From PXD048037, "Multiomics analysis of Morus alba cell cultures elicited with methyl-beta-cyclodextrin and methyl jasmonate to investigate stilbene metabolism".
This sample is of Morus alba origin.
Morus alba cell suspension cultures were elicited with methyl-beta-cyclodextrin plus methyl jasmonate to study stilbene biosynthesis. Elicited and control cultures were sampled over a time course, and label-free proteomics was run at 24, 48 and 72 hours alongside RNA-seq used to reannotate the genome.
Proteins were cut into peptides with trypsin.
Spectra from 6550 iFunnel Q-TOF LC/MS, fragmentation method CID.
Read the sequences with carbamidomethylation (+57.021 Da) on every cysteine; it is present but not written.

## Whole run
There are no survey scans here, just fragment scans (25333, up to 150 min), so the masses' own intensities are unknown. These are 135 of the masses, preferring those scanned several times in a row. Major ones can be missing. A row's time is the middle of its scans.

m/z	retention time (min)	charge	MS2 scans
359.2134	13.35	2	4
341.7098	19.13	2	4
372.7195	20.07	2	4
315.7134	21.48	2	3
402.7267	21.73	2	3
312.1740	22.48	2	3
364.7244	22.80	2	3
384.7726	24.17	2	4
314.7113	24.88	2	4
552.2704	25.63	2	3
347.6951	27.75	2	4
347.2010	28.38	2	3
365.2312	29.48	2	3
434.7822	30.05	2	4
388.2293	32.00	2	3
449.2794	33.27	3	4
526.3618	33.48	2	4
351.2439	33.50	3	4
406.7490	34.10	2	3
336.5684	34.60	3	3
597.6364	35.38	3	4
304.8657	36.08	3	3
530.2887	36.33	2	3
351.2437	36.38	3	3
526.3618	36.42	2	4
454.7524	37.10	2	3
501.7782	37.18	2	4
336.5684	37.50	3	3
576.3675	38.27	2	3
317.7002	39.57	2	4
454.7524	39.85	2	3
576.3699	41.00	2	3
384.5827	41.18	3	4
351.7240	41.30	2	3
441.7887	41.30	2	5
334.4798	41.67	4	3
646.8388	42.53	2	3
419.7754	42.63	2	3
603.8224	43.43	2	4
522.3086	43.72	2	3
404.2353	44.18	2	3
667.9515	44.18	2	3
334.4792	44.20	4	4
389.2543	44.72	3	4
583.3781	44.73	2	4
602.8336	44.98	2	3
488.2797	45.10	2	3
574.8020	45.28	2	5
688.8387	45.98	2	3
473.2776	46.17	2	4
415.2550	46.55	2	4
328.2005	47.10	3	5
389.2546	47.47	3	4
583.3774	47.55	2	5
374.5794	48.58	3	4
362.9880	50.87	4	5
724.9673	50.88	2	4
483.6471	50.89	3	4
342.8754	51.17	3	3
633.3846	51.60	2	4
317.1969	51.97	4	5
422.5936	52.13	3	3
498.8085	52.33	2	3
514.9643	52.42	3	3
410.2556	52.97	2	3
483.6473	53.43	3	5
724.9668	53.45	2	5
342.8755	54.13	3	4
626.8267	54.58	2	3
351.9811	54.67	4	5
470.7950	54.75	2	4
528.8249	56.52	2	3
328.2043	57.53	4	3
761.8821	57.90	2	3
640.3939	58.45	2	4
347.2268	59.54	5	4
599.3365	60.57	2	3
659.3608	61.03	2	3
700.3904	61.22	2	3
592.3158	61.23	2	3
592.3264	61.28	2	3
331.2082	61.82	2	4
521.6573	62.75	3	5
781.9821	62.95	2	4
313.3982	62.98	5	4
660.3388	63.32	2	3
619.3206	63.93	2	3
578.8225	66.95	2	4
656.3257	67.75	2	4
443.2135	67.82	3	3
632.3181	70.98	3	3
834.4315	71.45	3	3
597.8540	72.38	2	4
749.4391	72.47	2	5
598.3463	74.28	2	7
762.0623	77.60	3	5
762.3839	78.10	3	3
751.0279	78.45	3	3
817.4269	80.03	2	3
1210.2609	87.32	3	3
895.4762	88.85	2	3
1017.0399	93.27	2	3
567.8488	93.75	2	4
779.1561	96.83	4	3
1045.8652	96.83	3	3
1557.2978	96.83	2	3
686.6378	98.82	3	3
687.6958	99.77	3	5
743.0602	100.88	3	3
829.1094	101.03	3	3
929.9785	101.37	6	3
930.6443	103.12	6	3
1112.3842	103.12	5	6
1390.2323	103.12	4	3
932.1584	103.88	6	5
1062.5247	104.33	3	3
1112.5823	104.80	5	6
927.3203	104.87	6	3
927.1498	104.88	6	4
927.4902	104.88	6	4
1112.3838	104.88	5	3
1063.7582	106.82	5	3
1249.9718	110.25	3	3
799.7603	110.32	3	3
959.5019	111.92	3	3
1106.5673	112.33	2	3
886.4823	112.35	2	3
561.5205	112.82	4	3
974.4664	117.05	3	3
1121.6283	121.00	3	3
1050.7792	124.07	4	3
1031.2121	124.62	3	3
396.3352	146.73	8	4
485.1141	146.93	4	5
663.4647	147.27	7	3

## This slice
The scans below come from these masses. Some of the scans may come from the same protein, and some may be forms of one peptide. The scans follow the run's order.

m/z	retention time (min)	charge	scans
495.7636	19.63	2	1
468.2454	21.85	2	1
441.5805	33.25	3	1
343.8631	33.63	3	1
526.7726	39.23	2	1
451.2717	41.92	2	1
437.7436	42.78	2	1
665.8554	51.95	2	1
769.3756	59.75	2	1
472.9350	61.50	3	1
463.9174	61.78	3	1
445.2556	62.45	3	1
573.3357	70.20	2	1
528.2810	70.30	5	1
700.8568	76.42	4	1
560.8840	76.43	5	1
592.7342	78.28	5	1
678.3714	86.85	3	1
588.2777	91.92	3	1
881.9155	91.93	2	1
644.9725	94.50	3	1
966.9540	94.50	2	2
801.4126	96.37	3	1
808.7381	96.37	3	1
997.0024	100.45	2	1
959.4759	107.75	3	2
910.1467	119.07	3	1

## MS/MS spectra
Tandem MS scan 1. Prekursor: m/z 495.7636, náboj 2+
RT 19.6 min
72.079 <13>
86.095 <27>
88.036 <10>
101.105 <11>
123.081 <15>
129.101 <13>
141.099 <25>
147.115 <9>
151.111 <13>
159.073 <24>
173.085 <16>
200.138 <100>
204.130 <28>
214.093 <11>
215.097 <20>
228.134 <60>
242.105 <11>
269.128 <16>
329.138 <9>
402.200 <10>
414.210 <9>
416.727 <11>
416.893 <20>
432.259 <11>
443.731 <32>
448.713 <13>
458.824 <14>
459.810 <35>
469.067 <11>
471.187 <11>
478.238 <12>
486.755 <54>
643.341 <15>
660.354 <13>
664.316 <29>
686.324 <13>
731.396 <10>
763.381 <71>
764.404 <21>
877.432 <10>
Annotated peaks: 147.115 (y1 +K), 204.130 (y2 +G), 664.316 (y6), 763.381 (y7 +V), 228.134 (b2 +NI), 686.324 (b6), 129.101 (y1-H2O), 200.138 (a2), 486.755 (precursor-H2O 2+), 72.079 (immonium V), 86.095 (immonium L/I)
Proposed sequence: NIVTEETGK (0.90)

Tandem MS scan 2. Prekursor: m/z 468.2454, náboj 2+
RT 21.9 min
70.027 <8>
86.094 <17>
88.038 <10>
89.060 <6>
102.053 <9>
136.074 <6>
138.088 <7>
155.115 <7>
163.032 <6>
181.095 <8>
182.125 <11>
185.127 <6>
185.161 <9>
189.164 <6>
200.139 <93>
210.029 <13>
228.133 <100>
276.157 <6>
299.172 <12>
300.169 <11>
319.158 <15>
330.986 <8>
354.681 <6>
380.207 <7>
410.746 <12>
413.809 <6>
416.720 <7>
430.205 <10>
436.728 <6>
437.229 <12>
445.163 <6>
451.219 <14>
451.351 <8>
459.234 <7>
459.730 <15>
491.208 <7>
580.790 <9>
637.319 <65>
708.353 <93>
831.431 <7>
Annotated peaks: 276.157 (y2 +EK), 637.319 (y5 +PTY), 319.158 (y5 2+), 708.353 (y6 +A), 354.681 (y6 2+), 228.133 (b2 +NL), 299.172 (b3 +A), 200.139 (a2), 459.234 (precursor-H2O 2+), 459.730 (precursor-NH3 2+), 185.127 (int LA), 86.094 (immonium L/I), 136.074 (immonium Y)
Proposed sequence: NLAPTYEK (0.75)

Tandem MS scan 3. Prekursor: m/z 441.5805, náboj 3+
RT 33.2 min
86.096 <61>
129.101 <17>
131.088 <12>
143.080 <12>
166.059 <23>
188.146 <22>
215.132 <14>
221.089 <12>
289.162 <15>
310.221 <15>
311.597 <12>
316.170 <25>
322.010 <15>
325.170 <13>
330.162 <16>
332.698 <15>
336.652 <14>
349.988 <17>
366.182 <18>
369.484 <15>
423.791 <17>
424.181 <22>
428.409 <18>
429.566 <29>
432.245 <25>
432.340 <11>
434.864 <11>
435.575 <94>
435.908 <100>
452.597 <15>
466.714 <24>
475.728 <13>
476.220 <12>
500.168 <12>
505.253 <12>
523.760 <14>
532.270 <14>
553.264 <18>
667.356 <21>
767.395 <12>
Annotated peaks: no ion series assigned
Proposed sequence: no peptide assigned

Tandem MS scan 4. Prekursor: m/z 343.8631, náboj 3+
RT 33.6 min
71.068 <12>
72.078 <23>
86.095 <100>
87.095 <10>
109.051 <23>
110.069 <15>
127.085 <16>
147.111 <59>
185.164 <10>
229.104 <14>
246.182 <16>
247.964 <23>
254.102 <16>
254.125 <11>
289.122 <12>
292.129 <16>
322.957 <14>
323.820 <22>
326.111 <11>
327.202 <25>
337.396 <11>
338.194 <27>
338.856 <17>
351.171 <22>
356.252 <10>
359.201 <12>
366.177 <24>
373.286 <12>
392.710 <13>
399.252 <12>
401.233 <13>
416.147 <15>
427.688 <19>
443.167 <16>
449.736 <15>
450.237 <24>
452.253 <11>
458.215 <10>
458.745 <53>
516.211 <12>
Annotated peaks: 147.111 (y1 +K), 373.286 (y3 +IL), 401.233 (y6 2+ +HYQ), 458.745 (y7 2+ +D), 366.177 (b3 +LDH), 356.252 (y3-NH3), 449.736 (y7-H2O 2+), 450.237 (y7-NH3 2+), 292.129 (int YQ), 86.095 (immonium L/I), 110.069 (immonium H)
Proposed sequence: LDHYQILK (0.98)

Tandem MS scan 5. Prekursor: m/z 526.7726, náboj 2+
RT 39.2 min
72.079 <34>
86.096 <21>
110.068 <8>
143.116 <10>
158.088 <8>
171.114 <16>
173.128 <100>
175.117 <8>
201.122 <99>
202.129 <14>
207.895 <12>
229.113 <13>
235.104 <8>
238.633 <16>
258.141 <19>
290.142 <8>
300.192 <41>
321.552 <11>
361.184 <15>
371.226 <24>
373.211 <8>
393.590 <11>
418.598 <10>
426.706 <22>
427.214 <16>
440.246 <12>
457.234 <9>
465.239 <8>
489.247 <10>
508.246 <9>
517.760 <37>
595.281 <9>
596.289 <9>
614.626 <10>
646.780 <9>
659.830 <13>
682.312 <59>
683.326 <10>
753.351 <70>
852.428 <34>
Annotated peaks: 175.117 (y1 +R), 290.142 (y2 +D), 361.184 (y3 +A), 508.246 (y4 +F), 595.281 (y5 +S), 682.312 (y6 +S), 753.351 (y7 +A), 852.428 (y8 +V), 426.706 (y8 2+), 201.122 (b2 +SL), 300.192 (b3 +V), 371.226 (b4 +A), 158.088 (y1-NH3), 440.246 (b5-H2O), 173.128 (a2), 517.760 (precursor-H2O 2+), 143.116 (int VA-CO), 171.114 (int VA), 72.079 (immonium V), 86.096 (immonium L/I)
Proposed sequence: SLVASSFADR (0.99)

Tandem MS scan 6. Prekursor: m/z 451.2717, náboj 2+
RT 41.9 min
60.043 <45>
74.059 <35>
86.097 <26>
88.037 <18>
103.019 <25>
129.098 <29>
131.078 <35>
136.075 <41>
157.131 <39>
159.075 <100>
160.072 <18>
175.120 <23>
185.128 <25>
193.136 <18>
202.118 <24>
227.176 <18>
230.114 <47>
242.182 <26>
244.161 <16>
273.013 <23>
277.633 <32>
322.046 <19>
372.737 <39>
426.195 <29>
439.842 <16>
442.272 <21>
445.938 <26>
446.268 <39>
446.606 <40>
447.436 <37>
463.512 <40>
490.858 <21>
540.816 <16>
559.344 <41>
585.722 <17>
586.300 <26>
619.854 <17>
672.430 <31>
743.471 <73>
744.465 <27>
Annotated peaks: 559.344 (y5), 672.430 (y6 +L), 743.471 (y7 +A), 159.075 (b2 +SA), 230.114 (b3 +A), 60.043 (a1), 202.118 (a3), 442.272 (precursor-H2O 2+), 86.097 (immonium L/I)
Proposed sequence: SAALAVLEK (0.40)

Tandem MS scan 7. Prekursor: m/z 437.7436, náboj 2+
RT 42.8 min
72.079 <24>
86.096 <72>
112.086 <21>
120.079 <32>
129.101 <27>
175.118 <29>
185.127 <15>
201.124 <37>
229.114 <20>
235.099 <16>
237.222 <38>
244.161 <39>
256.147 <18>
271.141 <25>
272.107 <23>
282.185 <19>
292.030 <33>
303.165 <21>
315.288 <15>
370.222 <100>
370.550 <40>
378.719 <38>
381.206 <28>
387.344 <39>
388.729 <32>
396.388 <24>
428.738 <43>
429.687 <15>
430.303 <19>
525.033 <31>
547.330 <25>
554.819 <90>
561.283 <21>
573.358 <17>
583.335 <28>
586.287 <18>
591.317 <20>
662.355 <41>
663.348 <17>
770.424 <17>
Annotated peaks: 244.161 (y2 +PK), 547.330 (y4 +FR), 662.355 (y5 +D), 129.101 (y1-H2O), 185.127 (a2), 428.738 (precursor-H2O 2+), 86.096 (immonium L/I), 112.086 (immonium R-NH3), 120.079 (immonium F)
Proposed sequence: (fo)-ALDFRPK (0.35)

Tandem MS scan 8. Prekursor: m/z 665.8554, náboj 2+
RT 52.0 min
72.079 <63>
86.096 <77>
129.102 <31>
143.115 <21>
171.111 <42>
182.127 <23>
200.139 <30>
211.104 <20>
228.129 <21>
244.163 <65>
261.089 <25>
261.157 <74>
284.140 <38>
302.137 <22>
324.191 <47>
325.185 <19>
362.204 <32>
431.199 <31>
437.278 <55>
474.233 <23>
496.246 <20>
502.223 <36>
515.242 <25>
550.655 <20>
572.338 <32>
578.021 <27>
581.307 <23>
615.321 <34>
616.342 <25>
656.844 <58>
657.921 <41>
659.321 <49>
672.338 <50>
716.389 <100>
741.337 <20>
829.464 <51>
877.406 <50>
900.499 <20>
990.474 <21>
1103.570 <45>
Annotated peaks: 261.157 (y2 +NK), 362.204 (y3 +T), 572.338 (y5 +PL), 716.389 (y7 +GS), 829.464 (y8 +L), 900.499 (y9 +A), 171.111 (b2 +AV), 431.199 (b4 +ME), 502.223 (b5 +A), 615.321 (b6 +L), 672.338 (b7 +G), 129.102 (y1-H2O), 284.140 (b3-H2O), 143.115 (a2), 474.233 (a5), 656.844 (precursor-H2O 2+), 261.089 (int ME), 72.079 (immonium V), 86.096 (immonium L/I)
Proposed sequence: AVMEALGSPLTNK (0.99)

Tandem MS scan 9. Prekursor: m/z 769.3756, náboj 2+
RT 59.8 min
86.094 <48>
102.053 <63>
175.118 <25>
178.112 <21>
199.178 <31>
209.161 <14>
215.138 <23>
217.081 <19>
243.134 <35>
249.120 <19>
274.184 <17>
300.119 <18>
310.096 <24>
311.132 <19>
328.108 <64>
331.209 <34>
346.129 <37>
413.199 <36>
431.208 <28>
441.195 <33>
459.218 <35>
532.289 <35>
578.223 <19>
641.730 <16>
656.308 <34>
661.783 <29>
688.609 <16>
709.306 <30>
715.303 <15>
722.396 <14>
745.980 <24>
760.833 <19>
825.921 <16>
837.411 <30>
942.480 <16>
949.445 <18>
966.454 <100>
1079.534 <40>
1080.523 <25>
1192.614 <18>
Annotated peaks: 175.118 (y1 +R), 274.184 (y2 +V), 331.209 (y3 +G), 722.396 (y6 +DYL), 837.411 (y7 +D), 966.454 (y8 +E), 1079.534 (y9 +I), 1192.614 (y10 +L), 217.081 (b2 +ES), 346.129 (b3 +E), 328.108 (b3-H2O), 441.195 (b4-H2O), 102.053 (a1), 215.138 (int EL-CO), 243.134 (int EL), 86.094 (immonium L/I)
Proposed sequence: ESELIEDDYLGVR (0.99)

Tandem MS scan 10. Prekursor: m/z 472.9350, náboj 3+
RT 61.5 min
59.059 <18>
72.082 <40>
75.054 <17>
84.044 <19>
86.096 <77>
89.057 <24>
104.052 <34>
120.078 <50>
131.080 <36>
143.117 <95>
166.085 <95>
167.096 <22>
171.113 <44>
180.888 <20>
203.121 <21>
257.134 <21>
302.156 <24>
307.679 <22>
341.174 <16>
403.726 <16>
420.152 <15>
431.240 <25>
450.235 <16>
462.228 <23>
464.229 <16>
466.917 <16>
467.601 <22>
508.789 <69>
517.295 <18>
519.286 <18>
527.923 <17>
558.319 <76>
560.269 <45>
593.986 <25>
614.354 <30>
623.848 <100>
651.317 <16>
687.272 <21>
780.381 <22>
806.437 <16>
Annotated peaks: 519.286 (y4), 508.789 (y9 2+), 558.319 (y10 2+ +V), 623.848 (y11 2+ +M), 171.113 (b2 +GL), 302.156 (b3 +M), 143.117 (a2), 72.082 (immonium V), 84.044 (immonium E-H2O), 86.096 (immonium L/I), 104.052 (immonium M)
Proposed sequence: GLMVGVELVTDRK (0.90)

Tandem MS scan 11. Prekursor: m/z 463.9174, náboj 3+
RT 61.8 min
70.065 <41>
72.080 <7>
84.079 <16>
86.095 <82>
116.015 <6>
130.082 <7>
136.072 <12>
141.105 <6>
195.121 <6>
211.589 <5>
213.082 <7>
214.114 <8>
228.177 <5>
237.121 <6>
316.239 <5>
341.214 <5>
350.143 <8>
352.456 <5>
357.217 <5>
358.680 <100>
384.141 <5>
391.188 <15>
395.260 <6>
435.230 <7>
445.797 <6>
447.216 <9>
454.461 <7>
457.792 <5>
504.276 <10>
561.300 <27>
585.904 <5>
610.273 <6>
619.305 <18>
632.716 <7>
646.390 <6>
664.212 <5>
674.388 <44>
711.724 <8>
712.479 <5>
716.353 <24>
Annotated peaks: 391.188 (y3 +ESR), 619.305 (y5 +DL), 716.353 (y6 +P), 358.680 (y6 2+), 357.217 (b3 +KVE), 504.276 (b4 +F), 561.300 (b5 +G), 674.388 (b6 +L), 435.230 (b8-NH3 2+), 646.390 (a6), 70.065 (immonium P), 72.080 (immonium V), 84.079 (immonium K-NH3), 86.095 (immonium L/I)
Proposed sequence: KVEFGLPDLESR (0.99)

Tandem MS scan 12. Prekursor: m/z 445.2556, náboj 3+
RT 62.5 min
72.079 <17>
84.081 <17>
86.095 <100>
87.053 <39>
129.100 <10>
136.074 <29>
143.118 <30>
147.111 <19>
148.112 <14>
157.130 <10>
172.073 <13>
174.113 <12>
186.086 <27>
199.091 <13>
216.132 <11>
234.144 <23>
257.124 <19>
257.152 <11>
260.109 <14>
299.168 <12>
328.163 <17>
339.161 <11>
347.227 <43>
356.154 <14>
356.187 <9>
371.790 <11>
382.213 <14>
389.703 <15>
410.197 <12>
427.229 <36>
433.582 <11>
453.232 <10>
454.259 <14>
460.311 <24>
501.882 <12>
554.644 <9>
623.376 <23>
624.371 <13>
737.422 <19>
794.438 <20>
Annotated peaks: 147.111 (y1 +K), 234.144 (y2 +S), 347.227 (y3 +I), 460.311 (y4 +L), 623.376 (y5 +Y), 737.422 (y6 +N), 794.438 (y7 +G), 454.259 (y8 2+ +L), 186.086 (b2 +AN), 257.124 (b3 +A), 356.187 (b4 +V), 427.229 (b5 +A), 129.100 (y1-H2O), 216.132 (y2-H2O), 339.161 (b4-NH3), 410.197 (b5-NH3), 172.073 (int GN), 72.079 (immonium V), 84.081 (immonium K-NH3), 86.095 (immonium L/I), 136.074 (immonium Y)
Proposed sequence: ANAVALGNYLISK (0.99)

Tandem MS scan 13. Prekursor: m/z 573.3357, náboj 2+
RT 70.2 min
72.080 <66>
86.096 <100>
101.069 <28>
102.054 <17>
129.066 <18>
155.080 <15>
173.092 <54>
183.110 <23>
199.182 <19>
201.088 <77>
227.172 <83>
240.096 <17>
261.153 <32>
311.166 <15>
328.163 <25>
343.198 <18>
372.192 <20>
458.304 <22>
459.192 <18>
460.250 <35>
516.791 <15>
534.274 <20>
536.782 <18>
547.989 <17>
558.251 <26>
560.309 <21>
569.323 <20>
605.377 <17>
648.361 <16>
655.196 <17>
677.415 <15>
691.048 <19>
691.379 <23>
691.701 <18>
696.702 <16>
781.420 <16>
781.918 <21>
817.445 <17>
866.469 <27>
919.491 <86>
Annotated peaks: 458.304 (y4), 605.377 (y5 +F), 919.491 (y8 +QDA), 460.250 (y8 2+), 516.791 (y9 2+ +L), 227.172 (b2 +IL), 199.182 (a2), 72.080 (immonium V), 86.096 (immonium L/I), 101.069 (immonium Q)
Proposed sequence: ILQDAFAVLR (0.90)

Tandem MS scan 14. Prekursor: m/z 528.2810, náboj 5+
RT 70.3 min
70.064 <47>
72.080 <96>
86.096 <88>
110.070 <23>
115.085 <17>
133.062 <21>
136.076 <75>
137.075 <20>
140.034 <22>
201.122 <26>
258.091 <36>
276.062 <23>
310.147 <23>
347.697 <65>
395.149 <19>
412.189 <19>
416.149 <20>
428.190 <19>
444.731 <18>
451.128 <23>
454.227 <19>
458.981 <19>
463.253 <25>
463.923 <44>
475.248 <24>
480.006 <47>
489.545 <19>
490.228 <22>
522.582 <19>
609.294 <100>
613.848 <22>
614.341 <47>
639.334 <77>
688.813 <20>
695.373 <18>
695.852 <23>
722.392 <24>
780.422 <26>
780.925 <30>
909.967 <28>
Annotated peaks: 463.253 (y8 2+), 613.848 (y11 2+ +STI), 695.373 (y12 2+ +Y), 463.923 (y12 3+), 780.422 (y14 2+ +AV), 909.967 (y16 2+ +CV), 639.334 (y17 3+ +P), 310.147 (b3 +TAH), 609.294 (b6 +ELG), 722.392 (b7 +I), 490.228 (b9 2+ +PC), 258.091 (int PC), 70.064 (immonium P), 72.080 (immonium V), 86.096 (immonium L/I), 110.070 (immonium H), 136.076 (immonium Y), 780.925 (y14 2+ M+1)
Proposed sequence: TAHELGIPCVAVYSTIDKDALHVK (0.90)

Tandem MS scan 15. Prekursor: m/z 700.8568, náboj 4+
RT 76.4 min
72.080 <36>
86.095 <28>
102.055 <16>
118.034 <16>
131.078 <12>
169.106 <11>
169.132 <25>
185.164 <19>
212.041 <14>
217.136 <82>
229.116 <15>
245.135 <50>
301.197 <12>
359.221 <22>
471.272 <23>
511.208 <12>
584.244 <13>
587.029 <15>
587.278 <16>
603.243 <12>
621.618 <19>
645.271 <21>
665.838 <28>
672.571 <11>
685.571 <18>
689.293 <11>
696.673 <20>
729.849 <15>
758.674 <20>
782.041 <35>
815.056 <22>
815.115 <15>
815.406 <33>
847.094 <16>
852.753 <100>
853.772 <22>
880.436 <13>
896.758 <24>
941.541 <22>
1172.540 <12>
Annotated peaks: 941.541 (y8), 471.272 (y8 2+), 665.838 (y11 2+ +HHD), 1172.540 (y20 2+), 782.041 (y20 3+), 815.056 (y21 3+ +V), 852.753 (y22 3+ +I), 672.571 (y23 4+ +M), 245.135 (b2 +LM), 880.436 (y15-NH3 2+), 217.136 (a2), 229.116 (int DL), 72.080 (immonium V), 86.095 (immonium L/I), 102.055 (immonium E)
Proposed sequence: LMIVSDLDHTMVDHHDPENLSLLR (0.60)

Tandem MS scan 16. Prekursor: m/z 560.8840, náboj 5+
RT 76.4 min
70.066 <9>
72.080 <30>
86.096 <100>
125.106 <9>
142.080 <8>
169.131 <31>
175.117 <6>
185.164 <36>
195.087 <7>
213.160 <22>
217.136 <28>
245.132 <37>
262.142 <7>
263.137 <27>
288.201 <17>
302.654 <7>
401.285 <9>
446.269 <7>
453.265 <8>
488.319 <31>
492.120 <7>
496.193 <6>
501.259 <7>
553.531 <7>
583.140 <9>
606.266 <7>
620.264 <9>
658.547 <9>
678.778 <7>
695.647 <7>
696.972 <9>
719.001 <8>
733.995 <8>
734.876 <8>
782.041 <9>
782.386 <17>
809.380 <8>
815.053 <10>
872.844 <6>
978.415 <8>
Annotated peaks: 175.117 (y1 +R), 288.201 (y2 +L), 401.285 (y3 +L), 488.319 (y4 +S), 782.041 (y20 3+), 815.053 (y21 3+ +V), 245.132 (b2 +LM), 733.995 (b19 3+), 217.136 (a2), 185.164 (int IV-CO), 213.160 (int IV), 70.066 (immonium P), 72.080 (immonium V), 86.096 (immonium L/I)
Proposed sequence: LMIVSDLDHTMVDHHDPENLSLLR (0.90)

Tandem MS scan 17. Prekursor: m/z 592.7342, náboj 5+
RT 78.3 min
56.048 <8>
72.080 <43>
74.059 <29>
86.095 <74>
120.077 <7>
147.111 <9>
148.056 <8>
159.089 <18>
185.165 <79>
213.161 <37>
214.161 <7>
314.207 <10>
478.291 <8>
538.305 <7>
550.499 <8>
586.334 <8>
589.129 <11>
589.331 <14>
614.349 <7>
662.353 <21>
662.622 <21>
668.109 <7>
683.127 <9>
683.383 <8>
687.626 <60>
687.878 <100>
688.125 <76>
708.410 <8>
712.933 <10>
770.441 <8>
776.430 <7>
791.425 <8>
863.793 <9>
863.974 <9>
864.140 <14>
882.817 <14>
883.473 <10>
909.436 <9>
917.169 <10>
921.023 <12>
Annotated peaks: 147.111 (y1 +K), 74.059 (y1 2+), 712.933 (y13 2+), 770.441 (y14 2+ +D), 863.793 (y23 3+), 882.817 (y24 3+ +G), 213.161 (b2 +LV), 314.207 (b3 +T), 909.436 (b9), 185.165 (a2), 589.129 (precursor-H2O 5+), 589.331 (precursor-NH3 5+), 72.080 (immonium V), 86.095 (immonium L/I), 159.089 (immonium W)
Proposed sequence: LVTGGTENHLVLWDLRPLGLTGNKVEK (0.90)

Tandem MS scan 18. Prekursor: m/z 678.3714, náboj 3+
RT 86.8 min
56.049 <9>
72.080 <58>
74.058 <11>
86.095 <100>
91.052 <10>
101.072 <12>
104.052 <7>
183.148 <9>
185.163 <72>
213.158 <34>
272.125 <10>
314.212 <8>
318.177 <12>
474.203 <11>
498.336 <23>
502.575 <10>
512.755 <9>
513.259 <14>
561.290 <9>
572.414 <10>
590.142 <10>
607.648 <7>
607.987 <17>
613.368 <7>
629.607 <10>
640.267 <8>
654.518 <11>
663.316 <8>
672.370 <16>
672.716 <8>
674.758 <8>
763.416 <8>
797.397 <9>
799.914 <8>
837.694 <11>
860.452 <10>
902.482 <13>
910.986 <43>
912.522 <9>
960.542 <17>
Annotated peaks: 498.336 (y4), 613.368 (y5 +D), 912.522 (y7 +LW), 860.452 (y15 2+), 910.986 (y16 2+ +T), 213.158 (b2 +LV), 314.212 (b3 +T), 561.290 (b11 2+), 902.482 (y16-NH3 2+), 185.163 (a2), 672.370 (precursor-H2O 3+), 72.080 (immonium V), 74.058 (immonium T), 86.095 (immonium L/I)
Proposed sequence: LVTGGTENHLVLWDLRPL (0.35)

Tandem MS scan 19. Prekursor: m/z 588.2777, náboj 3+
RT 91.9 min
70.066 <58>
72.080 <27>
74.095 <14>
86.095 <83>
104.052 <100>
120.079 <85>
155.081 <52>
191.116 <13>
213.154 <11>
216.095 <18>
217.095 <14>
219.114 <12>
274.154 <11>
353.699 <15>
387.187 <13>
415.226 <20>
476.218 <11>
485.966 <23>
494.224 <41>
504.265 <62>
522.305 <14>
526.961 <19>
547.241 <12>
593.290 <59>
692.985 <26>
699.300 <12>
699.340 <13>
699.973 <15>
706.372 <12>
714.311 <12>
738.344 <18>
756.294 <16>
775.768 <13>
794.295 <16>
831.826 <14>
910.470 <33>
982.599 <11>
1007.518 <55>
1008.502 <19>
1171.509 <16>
Annotated peaks: 494.224 (y4), 593.290 (y5 +V), 706.372 (y6 +L), 353.699 (y6 2+), 910.470 (y8 +GF), 1007.518 (y9 +P), 504.265 (y9 2+), 219.114 (b2 +FA), 756.294 (b7), 476.218 (y4-H2O), 191.116 (a2), 155.081 (int PG), 216.095 (int AGS), 70.066 (immonium P), 72.080 (immonium V), 86.095 (immonium L/I), 104.052 (immonium M), 120.079 (immonium F)
Proposed sequence: FAGSFDMPGFLVSEMK (0.90)

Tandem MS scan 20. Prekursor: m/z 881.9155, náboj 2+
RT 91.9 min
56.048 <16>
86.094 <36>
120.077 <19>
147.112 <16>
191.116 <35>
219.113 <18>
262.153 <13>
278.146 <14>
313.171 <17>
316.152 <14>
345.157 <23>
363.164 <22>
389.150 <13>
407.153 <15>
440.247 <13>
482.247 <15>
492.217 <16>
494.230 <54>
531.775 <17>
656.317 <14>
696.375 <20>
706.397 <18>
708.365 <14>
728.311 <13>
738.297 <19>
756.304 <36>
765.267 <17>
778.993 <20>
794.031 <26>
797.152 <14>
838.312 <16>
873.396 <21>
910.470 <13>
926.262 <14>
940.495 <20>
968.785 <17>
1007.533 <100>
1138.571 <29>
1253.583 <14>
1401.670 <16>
Same neutral mass as scan 19, in a different charge state and at about the same time. Shared peaks include scan 19's b2, b7, y4, y8 and y9.
Annotated peaks: 147.112 (y1 +K), 494.230 (y4 +SEM), 910.470 (y8), 1007.533 (y9 +P), 1138.571 (y10 +M), 1253.583 (y11 +D), 219.113 (b2 +FA), 363.164 (b4 +GS), 756.304 (b7 +FDM), 345.157 (b4-H2O), 492.217 (b5-H2O), 738.297 (b7-H2O), 191.116 (a2), 728.311 (a7), 873.396 (precursor-NH3 2+), 316.152 (int VSE), 407.153 (int GSFD), 86.094 (immonium L/I)
Proposed sequence: FAGSFDMPGFLVSEMK (0.99)

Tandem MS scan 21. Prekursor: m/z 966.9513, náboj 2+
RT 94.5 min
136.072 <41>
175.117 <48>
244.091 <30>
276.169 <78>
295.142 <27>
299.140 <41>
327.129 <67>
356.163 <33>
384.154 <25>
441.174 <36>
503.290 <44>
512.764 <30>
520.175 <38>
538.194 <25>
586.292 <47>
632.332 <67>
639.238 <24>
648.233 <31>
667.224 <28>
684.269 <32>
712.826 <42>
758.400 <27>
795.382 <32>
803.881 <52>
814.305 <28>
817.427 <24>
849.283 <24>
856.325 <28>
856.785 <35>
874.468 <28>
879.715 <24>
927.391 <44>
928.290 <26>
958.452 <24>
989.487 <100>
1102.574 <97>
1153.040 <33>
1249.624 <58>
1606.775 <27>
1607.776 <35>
Annotated peaks: 175.117 (y1 +R), 276.169 (y2 +T), 503.290 (y4 +NL), 632.332 (y5 +E), 874.468 (y7 +EI), 989.487 (y8 +D), 1102.574 (y9 +I), 1249.624 (y10 +F), 1606.775 (y14), 803.881 (y14 2+), 327.129 (b2 +YY), 384.154 (b3 +G), 441.174 (b4 +G), 684.269 (b6 +NE), 795.382 (y14-NH3 2+), 538.194 (b5-NH3), 667.224 (b6-NH3), 814.305 (b7-NH3), 927.391 (b8-NH3), 299.140 (a2), 356.163 (a3), 958.452 (precursor-NH3 2+), 244.091 (int NE), 1607.776 (y14 M+1)
Proposed sequence: YYGGNEFIDEIENLTR (0.99)

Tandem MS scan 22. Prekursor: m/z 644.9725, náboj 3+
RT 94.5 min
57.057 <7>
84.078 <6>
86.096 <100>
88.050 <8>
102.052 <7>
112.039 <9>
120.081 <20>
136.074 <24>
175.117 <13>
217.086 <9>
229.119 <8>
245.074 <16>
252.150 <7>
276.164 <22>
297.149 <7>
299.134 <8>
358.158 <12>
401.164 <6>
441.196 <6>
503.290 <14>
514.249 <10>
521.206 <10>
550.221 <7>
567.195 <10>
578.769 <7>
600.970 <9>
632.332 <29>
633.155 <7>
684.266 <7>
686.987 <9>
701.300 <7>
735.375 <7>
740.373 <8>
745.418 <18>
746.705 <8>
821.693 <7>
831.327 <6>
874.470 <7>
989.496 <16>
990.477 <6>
Same neutral mass as scan 21, at another charge and at about the same time. Shared peaks include scan 21's b6, y1, y2, y4, y5, y7 and y8.
Annotated peaks: 175.117 (y1 +R), 276.164 (y2 +T), 503.290 (y4 +NL), 252.150 (y4 2+), 632.332 (y5 +E), 745.418 (y6 +I), 874.470 (y7 +E), 989.496 (y8 +D), 684.266 (b6), 831.327 (b7 +F), 299.134 (a2), 229.119 (int ID), 245.074 (int DE), 358.158 (int IDE), 86.096 (immonium L/I), 120.081 (immonium F), 136.074 (immonium Y)
Proposed sequence: YYGGNEFIDEIENLTR (0.99)

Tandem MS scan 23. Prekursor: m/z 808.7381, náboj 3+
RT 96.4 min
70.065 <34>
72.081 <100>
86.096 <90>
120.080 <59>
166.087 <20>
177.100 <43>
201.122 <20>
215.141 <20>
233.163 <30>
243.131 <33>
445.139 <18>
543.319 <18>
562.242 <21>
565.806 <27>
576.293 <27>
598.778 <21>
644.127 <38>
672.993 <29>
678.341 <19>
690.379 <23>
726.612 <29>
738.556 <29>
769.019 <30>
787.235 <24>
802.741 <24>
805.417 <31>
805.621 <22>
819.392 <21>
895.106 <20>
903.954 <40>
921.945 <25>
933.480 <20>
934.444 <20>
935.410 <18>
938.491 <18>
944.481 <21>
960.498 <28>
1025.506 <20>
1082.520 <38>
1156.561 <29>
Annotated peaks: no ion series assigned
Proposed sequence: no confident match

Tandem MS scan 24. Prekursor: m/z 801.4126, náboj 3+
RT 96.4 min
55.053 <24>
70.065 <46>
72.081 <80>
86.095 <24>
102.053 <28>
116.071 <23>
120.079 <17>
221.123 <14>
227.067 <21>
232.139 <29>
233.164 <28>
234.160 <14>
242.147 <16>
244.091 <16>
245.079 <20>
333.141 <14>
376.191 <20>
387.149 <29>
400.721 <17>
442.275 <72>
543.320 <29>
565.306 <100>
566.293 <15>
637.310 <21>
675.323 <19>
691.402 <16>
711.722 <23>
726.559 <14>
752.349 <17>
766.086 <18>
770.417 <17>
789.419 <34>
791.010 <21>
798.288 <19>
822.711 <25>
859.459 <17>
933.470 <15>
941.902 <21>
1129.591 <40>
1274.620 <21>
Annotated peaks: 232.139 (y2 +GR), 442.275 (y4 +PL), 543.320 (y5 +T), 933.470 (y8 +DQF), 1129.591 (y10 +PV), 565.306 (y10 2+), 376.191 (b3 +LFD), 675.323 (b6 +ELG), 859.459 (b8 +IA), 400.721 (y7-H2O 2+), 770.417 (b7-H2O), 233.164 (a2), 242.147 (int GIA), 244.091 (int DQ), 387.149 (int AAED), 70.065 (immonium P), 72.081 (immonium V), 86.095 (immonium L/I), 120.079 (immonium F)
Proposed sequence: LFDELGIAAEDVPVDQFTPLGR (0.90)

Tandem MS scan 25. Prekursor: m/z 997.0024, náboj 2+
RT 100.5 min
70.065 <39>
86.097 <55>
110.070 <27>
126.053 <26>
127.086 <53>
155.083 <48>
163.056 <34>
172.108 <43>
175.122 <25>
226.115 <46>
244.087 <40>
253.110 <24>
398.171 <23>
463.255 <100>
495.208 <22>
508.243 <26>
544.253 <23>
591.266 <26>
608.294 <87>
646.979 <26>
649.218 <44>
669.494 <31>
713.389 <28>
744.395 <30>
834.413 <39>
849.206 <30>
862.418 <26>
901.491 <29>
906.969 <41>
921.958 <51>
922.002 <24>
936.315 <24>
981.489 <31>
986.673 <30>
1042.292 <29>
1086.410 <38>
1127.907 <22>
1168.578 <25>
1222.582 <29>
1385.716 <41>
Annotated peaks: 463.255 (y4), 713.389 (y6 +HL), 1385.716 (y11), 155.083 (b2 +GP), 398.171 (b4 +EN), 608.294 (b6 +PI), 591.266 (b6-NH3), 862.418 (b15-NH3 2+), 127.086 (a2), 70.065 (immonium P), 86.097 (immonium L/I), 110.070 (immonium H)
Proposed sequence: GPENPIPQNWFHLPIAY (0.50)

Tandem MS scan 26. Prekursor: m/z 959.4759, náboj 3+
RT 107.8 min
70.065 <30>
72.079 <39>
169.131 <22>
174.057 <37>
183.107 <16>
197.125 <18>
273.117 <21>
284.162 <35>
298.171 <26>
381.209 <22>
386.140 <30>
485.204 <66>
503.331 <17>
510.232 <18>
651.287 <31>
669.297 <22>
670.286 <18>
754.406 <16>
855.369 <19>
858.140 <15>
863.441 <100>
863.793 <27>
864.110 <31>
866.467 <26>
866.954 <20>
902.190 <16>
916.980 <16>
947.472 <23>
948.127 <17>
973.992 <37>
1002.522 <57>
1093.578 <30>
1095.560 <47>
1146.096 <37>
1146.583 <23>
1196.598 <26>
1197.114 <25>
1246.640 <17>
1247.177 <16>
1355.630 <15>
Annotated peaks: 754.406 (y6), 1093.578 (y9 +PEI), 866.467 (y15 2+), 916.980 (y16 2+ +T), 973.992 (y17 2+ +N), 1355.630 (b12), 70.065 (immonium P), 72.079 (immonium V)
Proposed sequence: (fo)-MDPVTTWANTPLDVVDPEIHDLIEK (0.10); else MDPVT(fo)TWANTPLDVVDPEIHDLIEK (0.10); else MDPVTT(fo)WANTPLDVVDPEIHDLIEK (0.10)

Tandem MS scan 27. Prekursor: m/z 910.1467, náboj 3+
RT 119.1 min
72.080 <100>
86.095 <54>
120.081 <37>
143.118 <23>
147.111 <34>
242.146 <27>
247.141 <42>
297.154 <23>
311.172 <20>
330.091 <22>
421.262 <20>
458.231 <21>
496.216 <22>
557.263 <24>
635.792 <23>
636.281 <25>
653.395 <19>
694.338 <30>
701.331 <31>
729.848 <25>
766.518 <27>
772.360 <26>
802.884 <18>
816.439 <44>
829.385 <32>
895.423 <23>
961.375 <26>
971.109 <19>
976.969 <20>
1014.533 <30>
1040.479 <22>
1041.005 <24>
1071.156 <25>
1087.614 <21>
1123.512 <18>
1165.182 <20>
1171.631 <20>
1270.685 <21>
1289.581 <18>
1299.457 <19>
Annotated peaks: 147.111 (y1 +K), 816.439 (y7), 1171.631 (y10 +QNI), 1270.685 (y11 +V), 1014.533 (y19 2+), 701.331 (b7), 772.360 (b8 +A), 829.385 (b9 +G), 1040.479 (b11 +PN), 1123.512 (b12-H2O), 247.141 (int FV), 297.154 (int AAGP), 72.080 (immonium V), 86.095 (immonium L/I), 120.081 (immonium F)
Proposed sequence: LADLGCAAGPNTFVAVQNIIDALEQK (0.90)

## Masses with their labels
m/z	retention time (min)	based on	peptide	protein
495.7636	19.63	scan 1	NIVTEETGK	sucrose-phosphate phosphatase (W9SD97)
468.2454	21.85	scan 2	NLAPTYEK (uncertain)	protein disulfide-isomerase (W9R6P5), if the peptide is right
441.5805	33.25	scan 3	unknown	-
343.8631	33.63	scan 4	LDHYQILK	50S ribosomal protein L23, chloroplastic (W9R299)
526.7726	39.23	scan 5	SLVASSFADR	acetylornithine transaminase (W9R2Z0)
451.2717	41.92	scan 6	SAALAVLEK (only a guess)	acetylornithine transaminase (W9R2Z0), if the peptide is right
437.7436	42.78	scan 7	(fo)-ALDFRPK (only a guess)	Serine hydroxymethyltransferase (W9RUJ2), if the peptide is right
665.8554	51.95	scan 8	AVMEALGSPLTNK	Serine hydroxymethyltransferase (W9RUJ2)
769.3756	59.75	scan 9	ESELIEDDYLGVR	IDI
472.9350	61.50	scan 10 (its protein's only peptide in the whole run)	GLMVGVELVTDRK	alanine--glyoxylate transaminase (W9RBE3) (rests on one peptide)
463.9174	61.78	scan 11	KVEFGLPDLESR	26S protease regulatory subunit 7 (W9R261)
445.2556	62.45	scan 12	ANAVALGNYLISK	Serine hydroxymethyltransferase (W9RUJ2)
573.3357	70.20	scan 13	ILQDAFAVLR	Adenylyl cyclase-associated protein (W9S8N2)
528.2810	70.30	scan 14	TAHELGIPCVAVYSTIDKDALHVK	Biotin carboxylase (W9RVM8)
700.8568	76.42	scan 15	LMIVSDLDHTMVDHHDPENLSLLR (uncertain)	sucrose-phosphate phosphatase (W9SD97), if the peptide is right
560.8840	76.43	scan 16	LMIVSDLDHTMVDHHDPENLSLLR	sucrose-phosphate phosphatase (W9SD97)
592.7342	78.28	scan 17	LVTGGTENHLVLWDLRPLGLTGNKVEK	Serine hydroxymethyltransferase (W9RUJ2)
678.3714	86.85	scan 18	LVTGGTENHLVLWDLRPL (only a guess)	Serine hydroxymethyltransferase (W9RUJ2), if the peptide is right
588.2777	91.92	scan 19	FAGSFDMPGFLVSEMK	Serine hydroxymethyltransferase (W9RUJ2)
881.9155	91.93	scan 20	FAGSFDMPGFLVSEMK	Serine hydroxymethyltransferase (W9RUJ2)
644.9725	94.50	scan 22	YYGGNEFIDEIENLTR	Serine hydroxymethyltransferase (W9RUJ2)
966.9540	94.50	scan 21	YYGGNEFIDEIENLTR	Serine hydroxymethyltransferase (W9RUJ2)
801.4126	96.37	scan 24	LFDELGIAAEDVPVDQFTPLGR	IDI
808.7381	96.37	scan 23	unknown	-
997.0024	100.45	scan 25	GPENPIPQNWFHLPIAY (only a guess)	Fumarylacetoacetase (W9QM42), if the peptide is right
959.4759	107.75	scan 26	(fo)-MDPVTTWANTPLDVVDPEIHDLIEK (only a guess)	Serine hydroxymethyltransferase (W9RUJ2), if the peptide is right
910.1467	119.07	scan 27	LADLGCAAGPNTFVAVQNIIDALEQK	Putative S-adenosylmethionine-dependent methyltransferase (W9SAB6)

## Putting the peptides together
- Scans 1 and 16: 2 peptides of sucrose-phosphate phosphatase (L484_006443, W9SD97, Morus notabilis). These scans cover residues 125-148 and 220-228 of its 519 residues. Scan 15 may belong here too.
- Scans 8, 12, 17, 19, 20, 21 and 22: 5 peptides of Serine hydroxymethyltransferase (L484_026837, W9RUJ2, Morus notabilis). These scans cover residues 46-58, 68-83, 320-332, 336-362 and 453-468 of its 471 residues. Scans 7, 18 and 26 may belong here too.
- Scans 9 and 24: 2 peptides of isopentenyl-diphosphate Delta-isomerase (IDI, A0A0M4LB00, Morus alba). These scans cover residues 156-168 and 175-196 of its 295 residues.